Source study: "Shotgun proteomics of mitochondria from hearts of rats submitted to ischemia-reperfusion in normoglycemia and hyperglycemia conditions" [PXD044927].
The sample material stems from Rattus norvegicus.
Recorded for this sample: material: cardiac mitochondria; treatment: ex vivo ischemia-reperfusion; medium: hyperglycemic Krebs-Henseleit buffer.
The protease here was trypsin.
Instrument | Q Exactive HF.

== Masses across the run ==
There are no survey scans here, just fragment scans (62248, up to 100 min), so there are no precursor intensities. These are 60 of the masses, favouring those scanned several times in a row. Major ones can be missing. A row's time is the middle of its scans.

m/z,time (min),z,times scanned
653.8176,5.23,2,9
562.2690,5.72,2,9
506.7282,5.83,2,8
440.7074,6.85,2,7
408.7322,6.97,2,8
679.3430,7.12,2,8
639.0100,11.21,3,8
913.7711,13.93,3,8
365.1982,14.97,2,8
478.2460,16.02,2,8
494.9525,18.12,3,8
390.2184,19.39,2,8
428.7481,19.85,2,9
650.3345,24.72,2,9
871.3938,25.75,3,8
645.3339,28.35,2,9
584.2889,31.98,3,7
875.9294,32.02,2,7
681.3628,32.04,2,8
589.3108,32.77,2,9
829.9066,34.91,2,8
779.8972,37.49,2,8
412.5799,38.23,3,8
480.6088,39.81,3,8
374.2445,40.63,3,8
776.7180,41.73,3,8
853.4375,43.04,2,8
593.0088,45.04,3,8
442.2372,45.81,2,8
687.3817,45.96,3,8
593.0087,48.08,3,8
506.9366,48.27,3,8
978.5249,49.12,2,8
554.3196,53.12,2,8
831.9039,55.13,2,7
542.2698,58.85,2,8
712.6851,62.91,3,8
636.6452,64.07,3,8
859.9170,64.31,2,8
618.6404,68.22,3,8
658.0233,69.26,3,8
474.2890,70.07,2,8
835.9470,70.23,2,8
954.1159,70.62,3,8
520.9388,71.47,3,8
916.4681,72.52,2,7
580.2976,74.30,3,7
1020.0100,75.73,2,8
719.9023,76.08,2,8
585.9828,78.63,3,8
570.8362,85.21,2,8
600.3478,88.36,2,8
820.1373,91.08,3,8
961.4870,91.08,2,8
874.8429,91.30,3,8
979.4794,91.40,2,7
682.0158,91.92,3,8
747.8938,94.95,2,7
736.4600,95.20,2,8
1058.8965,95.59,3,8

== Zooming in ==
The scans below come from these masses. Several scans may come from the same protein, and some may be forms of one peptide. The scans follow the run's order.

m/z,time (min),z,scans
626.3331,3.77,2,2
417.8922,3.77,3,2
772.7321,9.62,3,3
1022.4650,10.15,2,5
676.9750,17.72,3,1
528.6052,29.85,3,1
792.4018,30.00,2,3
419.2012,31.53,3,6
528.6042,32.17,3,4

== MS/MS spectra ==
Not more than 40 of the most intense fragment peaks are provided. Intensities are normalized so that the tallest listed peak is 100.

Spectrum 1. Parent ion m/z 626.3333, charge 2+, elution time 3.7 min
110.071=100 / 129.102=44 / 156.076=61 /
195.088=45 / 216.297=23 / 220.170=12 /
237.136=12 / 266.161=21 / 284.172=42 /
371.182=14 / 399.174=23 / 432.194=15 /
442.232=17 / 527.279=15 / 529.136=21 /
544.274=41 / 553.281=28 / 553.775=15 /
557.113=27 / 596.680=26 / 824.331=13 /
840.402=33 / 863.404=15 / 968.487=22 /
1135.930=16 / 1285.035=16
Leading candidate: HGGFKPTDKHK
Reliability: high, 99%
Protein: a variant or close relative of Creatine kinase M-type (Ckm, P00564)
Peak labels: Imm-H (110.071) | y1-H2O (129.102) | b2 (195.088) | y2-H2O (266.161) | y2 (284.172) | a4 (371.182) | b4 (399.174) | int. KPTD (442.232) | b5 (527.279) | b10-H2O++ (544.274) | b10++ (553.281) | b8 (840.402) | b9 (968.487)

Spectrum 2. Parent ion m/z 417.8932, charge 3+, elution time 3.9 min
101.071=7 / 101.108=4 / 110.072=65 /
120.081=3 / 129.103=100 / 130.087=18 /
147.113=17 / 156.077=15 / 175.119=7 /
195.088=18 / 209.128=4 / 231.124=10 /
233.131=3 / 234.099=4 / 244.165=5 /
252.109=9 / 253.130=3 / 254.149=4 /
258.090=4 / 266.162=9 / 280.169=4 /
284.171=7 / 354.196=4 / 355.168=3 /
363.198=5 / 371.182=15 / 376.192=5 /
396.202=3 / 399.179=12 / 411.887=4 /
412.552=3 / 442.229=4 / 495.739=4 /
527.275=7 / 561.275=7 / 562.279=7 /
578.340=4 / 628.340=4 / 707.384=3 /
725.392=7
Same neutral mass as scan 1, in a different charge state and at about the same time. Shared peaks include scan 1's b2, b4, b5 and y2.
Leading candidate: HGGFKPTDKHK
Reliability: high, 99%
Protein: a variant or close relative of Creatine kinase M-type (Ckm, P00564)
Peak labels: Imm-K (101.108) | Imm-H (110.072) | Imm-F (120.081) | y1-H2O (129.103) | y1-NH3 (130.087) | y1 (147.113) | b2 (195.088) | b3-H2O (234.099) | b3 (252.109) | y2-H2O (266.162) | y2 (284.171) | y6-H2O++ (354.196) | y6++ (363.198) | a4 (371.182) | b4 (399.179) | precursor-H2O+++ (411.887) | int. KPTD (442.229) | b5 (527.275) | y5 (628.340) | y6-H2O (707.384) | y6 (725.392)

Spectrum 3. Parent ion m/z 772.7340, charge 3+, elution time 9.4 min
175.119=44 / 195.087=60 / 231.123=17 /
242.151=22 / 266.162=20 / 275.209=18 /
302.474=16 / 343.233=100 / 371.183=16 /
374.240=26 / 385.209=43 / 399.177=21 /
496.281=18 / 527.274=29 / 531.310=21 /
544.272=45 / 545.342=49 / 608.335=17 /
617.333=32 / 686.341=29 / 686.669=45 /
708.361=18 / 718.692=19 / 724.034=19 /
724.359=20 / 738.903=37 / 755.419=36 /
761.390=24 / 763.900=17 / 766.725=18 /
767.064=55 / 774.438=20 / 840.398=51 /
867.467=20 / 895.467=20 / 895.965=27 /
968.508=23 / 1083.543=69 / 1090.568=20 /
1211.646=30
Relative to scan 2, this peptide measures about 1064.52 Da heavier. Recurring here: that scan's b2, b4 and b5. Moved by the same mass, divided by the ion's charge: scan 2's y1 to 1211.646 (y10 here), y6++ to 895.467 (y15++ here).
Leading candidate: HGGFKPTDKHKTDLNHENLK
Reliability: fairly high, 90%
Protein: a variant or close relative of Creatine kinase M-type (Ckm, P00564)
Peak labels: b2 (195.087) | int. KH (266.162) | a4 (371.183) | y3 (374.240) | b4 (399.177) | b5 (527.274) | b10-H2O++ (544.272) | b11-H2O++ (608.335) | b11++ (617.333) | y12++ (738.903) | precursor-H2O+++ (766.725) | precursor-NH3+++ (767.064) | b8 (840.398) | y7 (867.467) | y15++ (895.467) | y15++ iso1 (895.965) | b9 (968.508) | y9 (1083.543) | y10 (1211.646)

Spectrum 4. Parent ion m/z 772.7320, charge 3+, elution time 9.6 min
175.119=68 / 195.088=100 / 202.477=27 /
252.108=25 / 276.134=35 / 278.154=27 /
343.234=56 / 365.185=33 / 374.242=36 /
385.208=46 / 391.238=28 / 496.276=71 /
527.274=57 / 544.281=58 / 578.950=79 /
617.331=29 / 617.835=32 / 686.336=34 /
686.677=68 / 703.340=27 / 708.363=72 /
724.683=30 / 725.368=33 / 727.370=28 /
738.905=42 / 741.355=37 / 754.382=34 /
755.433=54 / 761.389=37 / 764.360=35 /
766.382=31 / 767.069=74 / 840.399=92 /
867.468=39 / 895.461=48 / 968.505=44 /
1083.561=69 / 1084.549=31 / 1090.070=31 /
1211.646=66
The same precursor as scan 3 and at about the same time. The peaks in common include scan 3's b9, b11++, y3, y7, y9, y10, y12++ and y15++.
Leading candidate: HGGFKPTDKHKTDLNHENLK
Reliability: high, 99%
Protein: a variant or close relative of Creatine kinase M-type (Ckm, P00564)
Peak labels: b2 (195.088) | b3 (252.108) | y3 (374.242) | b5 (527.274) | b10-H2O++ (544.281) | b11++ (617.331) | b11++ iso1 (617.835) | b7 (725.368) | y12++ (738.905) | y6 (754.382) | precursor-NH3+++ (767.069) | b8 (840.399) | y7 (867.468) | y15++ (895.461) | b9 (968.505) | y9 (1083.561) | y19++ (1090.070) | y10 (1211.646)

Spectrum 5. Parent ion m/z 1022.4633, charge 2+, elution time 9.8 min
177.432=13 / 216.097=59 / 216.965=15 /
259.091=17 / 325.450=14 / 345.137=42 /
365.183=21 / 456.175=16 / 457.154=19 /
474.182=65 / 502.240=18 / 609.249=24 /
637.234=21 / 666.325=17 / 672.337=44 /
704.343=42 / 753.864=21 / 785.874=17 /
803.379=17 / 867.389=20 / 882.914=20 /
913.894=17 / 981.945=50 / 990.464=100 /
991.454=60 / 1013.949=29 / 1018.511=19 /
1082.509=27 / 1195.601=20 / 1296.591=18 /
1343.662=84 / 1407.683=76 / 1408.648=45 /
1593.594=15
Leading candidate: SQEEYPDLSKHNNHM[+15.9949]AK
Reliability: high, 99%
Protein: a variant or close relative of Creatine kinase M-type (Ckm, P00564)
Peak labels: b2 (216.097) | int. EE (259.091) | b3 (345.137) | y3 (365.183) | b4-H2O (456.175) | b4-NH3 (457.154) | b4 (474.182) | y4 (502.240) | y12++ (704.343) | y13++ (785.874) | y7 (867.389) | b15++ (913.894) | precursor-CH4SO++ (990.464) | precursor-NH3++ (1013.949) | y9-CH4SO (1018.511) | y9 (1082.509) | y10 (1195.601) | b11-H2O (1296.591) | y12 (1407.683)

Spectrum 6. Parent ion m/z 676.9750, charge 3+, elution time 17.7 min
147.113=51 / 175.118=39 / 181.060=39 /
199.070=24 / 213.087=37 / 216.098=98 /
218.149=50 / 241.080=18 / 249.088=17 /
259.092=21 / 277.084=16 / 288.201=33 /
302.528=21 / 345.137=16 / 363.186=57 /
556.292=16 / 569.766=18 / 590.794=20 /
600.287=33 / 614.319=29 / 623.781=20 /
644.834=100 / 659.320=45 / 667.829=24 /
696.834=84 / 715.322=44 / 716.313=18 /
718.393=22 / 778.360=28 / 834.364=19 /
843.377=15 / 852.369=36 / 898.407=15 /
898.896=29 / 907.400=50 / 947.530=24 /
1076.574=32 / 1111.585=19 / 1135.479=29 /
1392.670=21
Compared with scan 5, this peptide measures about 15.01 Da lighter. Recurring here: scan 5's b2 and b3. Shifted by that mass, divided by the ion's charge: that scan's y7 to 852.369, y12 to 1392.670, y12++ to 696.834, y13++ to 778.360.
Leading candidate: SQEEYPDLSKHN[+0.9840]NHMAK
Reliability: fairly high, 95%
Protein: a variant or close relative of Creatine kinase M-type (Ckm, P00564)
Peak labels: y1 (147.113) | b2-NH3 (199.070) | int. PD (213.087) | b2 (216.098) | y2 (218.149) | int. EE-H2O (241.080) | int. EE (259.092) | b3 (345.137) | y10++ (590.794) | y5 (600.287) | y12++ (696.834) | y6 (715.322) | y13++ (778.360) | y14-NH3++ (834.364) | y7 (852.369) | y15-H2O++ (898.407) | y15-NH3++ (898.896) | y15++ (907.400) | y12 (1392.670)

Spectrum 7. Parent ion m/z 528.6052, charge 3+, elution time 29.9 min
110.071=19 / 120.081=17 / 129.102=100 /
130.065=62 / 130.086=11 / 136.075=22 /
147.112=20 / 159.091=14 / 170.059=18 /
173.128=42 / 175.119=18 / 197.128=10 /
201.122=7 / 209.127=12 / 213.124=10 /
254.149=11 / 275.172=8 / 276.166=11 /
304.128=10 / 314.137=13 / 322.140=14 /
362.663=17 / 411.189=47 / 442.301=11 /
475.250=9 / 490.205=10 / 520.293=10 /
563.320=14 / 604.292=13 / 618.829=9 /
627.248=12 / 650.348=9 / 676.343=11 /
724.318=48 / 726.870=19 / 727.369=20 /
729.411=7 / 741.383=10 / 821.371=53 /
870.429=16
Leading candidate: SIKGYTLPPHC[+125.0477]SR
Reliability: high, 99%
Protein: Creatine kinase M-type (Ckm, P00564)
Peak labels: Imm-H (110.071) | Imm-Y (136.075) | a2 (173.128) | y1 (175.119) | b2 (201.122) | int. GYT-H2O (304.128) | y4++ (314.137) | int. GYT (322.140) | y5++ (362.663) | y6++ (411.189) | y3 (490.205) | b6 (650.348) | y5 (724.318) | y6 (821.371)

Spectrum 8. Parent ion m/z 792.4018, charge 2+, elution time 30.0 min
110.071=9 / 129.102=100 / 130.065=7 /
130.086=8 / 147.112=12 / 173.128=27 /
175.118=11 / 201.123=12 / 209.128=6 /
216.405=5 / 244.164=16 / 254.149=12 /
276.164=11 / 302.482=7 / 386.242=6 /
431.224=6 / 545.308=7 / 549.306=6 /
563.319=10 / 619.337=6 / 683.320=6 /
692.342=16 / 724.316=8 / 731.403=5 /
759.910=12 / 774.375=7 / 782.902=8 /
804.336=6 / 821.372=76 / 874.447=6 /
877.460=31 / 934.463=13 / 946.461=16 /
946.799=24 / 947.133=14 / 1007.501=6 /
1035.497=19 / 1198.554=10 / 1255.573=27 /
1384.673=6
Same neutral mass as scan 7, in a different charge state and at about the same time. The peaks in common include scan 7's b2, y1, y5 and y6.
Leading candidate: SIKGYTLPPHC[+125.0477]SR
Reliability: high, 99%
Protein: Creatine kinase M-type (Ckm, P00564)
Peak labels: Imm-H (110.071) | a2 (173.128) | y1 (175.118) | b2 (201.123) | b4 (386.242) | b5 (549.306) | y11++ (692.342) | y5 (724.316) | y6-NH3 (804.336) | y6 (821.372) | y7 (934.463) | y8 (1035.497) | y9 (1198.554) | y10 (1255.573)

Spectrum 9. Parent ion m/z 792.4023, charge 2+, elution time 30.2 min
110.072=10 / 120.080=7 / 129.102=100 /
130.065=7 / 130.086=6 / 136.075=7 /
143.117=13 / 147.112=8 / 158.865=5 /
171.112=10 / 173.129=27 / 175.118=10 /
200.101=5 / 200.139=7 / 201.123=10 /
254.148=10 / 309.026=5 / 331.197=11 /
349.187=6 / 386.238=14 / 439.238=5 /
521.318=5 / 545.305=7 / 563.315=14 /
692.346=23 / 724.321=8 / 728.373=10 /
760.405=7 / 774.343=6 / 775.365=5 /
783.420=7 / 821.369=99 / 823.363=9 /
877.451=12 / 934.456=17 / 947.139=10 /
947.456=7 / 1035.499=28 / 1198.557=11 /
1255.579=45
Same precursor as scan 8 and at about the same time. Shared peaks include that scan's y1, y5, y6, y7, y8, y9, y10 and y11++.
Leading candidate: SIKGYTLPPHC[+125.0477]SR
Reliability: high, 99%
Protein: Creatine kinase M-type (Ckm, P00564)
Peak labels: Imm-H (110.072) | Imm-Y (136.075) | a2 (173.129) | y1 (175.118) | b2 (201.123) | int. KGY (349.187) | b4 (386.238) | y11++ (692.346) | y5 (724.321) | y6 (821.369) | y7 (934.456) | y8 (1035.499) | y9 (1198.557) | y10 (1255.579)

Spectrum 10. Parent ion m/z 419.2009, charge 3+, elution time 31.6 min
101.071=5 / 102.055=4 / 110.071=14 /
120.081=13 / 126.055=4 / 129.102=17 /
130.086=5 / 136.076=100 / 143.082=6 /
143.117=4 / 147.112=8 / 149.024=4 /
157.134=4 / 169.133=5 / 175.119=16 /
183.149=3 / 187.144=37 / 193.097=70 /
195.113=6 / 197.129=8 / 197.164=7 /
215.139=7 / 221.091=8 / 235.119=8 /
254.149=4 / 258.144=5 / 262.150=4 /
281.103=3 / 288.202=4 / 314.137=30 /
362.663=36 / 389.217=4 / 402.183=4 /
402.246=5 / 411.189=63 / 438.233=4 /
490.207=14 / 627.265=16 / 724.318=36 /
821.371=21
Compared with scan 8, this peptide measures about 328.21 Da lighter. Shared peaks include scan 8's y1, y5 and y6. Shifted by that mass: that scan's b5 to 221.091 (b2 here).
Leading candidate: GYTLPPHC[+125.0477]SR
Reliability: high, 99%
Protein: Creatine kinase M-type (Ckm, P00564)
Peak labels: Imm-H (110.071) | Imm-Y (136.076) | y1 (175.119) | int. TL-CO (187.144) | a2 (193.097) | int. PP (195.113) | int. TL-H2O (197.129) | int. TL (215.139) | b2 (221.091) | int. PH (235.119) | y2 (262.150) | y4++ (314.137) | y5++ (362.663) | y6-H2O++ (402.183) | y6++ (411.189) | y3 (490.207) | y4 (627.265) | y5 (724.318) | y6 (821.371)

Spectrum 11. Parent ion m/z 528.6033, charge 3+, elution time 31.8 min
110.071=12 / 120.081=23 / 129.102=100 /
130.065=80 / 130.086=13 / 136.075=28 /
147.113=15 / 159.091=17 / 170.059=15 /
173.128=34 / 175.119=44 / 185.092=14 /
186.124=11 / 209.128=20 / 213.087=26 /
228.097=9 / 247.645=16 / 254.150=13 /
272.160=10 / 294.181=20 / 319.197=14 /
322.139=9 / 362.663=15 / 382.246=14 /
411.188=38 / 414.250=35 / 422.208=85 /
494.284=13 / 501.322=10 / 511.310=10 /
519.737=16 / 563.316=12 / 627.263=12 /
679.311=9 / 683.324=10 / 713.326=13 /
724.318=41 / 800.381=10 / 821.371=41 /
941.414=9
Same neutral mass as scan 8, at another charge, but 2 min later. Recurring here: that scan's y1, y5 and y6.
Leading candidate: SIKGYTLPPHC[+125.0477]SR
Reliability: fairly high, 90%
Protein: Creatine kinase M-type (Ckm, P00564)
Peak labels: Imm-H (110.071) | Imm-Y (136.075) | a2 (173.128) | y1 (175.119) | int. GYT (322.139) | y5++ (362.663) | y6++ (411.188) | y4 (627.263) | y5 (724.318) | y6 (821.371)

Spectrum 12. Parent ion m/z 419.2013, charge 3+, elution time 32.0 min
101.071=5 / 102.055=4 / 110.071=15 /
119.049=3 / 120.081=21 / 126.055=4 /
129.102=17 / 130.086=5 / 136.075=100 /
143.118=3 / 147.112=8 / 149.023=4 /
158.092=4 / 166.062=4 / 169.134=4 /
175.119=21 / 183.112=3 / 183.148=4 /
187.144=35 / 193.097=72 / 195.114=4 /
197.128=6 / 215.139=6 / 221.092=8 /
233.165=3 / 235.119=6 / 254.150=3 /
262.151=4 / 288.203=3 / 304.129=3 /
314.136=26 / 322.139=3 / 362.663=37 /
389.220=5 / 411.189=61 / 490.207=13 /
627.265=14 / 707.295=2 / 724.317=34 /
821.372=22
The same precursor as scan 10 and at about the same time. The peaks in common include scan 10's y2, y3, y4, y4++, y5, y5++, y6 and y6++.
Leading candidate: GYTLPPHC[+125.0477]SR
Reliability: high, 99%
Protein: Creatine kinase M-type (Ckm, P00564)
Peak labels: Imm-H (110.071) | Imm-Y (136.075) | y1-NH3 (158.092) | y1 (175.119) | int. TL-CO (187.144) | a2 (193.097) | int. PP (195.114) | int. TL-H2O (197.128) | int. TL (215.139) | b2 (221.092) | int. PH (235.119) | y2 (262.151) | b3-H2O (304.129) | y4++ (314.136) | b3 (322.139) | y5++ (362.663) | y6++ (411.189) | y3 (490.207) | y4 (627.265) | y5-NH3 (707.295) | y5 (724.317) | y6 (821.372)

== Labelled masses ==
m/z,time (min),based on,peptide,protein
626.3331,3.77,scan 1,HGGFKPTDKHK,a variant or close relative of Ckm
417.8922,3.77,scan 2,HGGFKPTDKHK,a variant or close relative of Ckm
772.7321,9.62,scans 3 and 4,HGGFKPTDKHKTDLNHENLK,a variant or close relative of Ckm
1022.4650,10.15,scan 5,SQEEYPDLSKHNNHM[+15.9949]AK,a variant or close relative of Ckm
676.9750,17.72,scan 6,SQEEYPDLSKHN[+0.9840]NHMAK,a variant or close relative of Ckm
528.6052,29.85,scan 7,SIKGYTLPPHC[+125.0477]SR,Ckm
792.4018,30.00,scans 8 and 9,SIKGYTLPPHC[+125.0477]SR,Ckm
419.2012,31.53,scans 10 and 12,GYTLPPHC[+125.0477]SR,Ckm
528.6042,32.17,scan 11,SIKGYTLPPHC[+125.0477]SR,Ckm

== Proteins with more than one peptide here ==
- Scans 1, 2, 3, 4, 5, 6, 7, 8, 9, 10, 11 and 12: 5 peptides of Creatine kinase M-type (Ckm, P00564) or of its close relatives.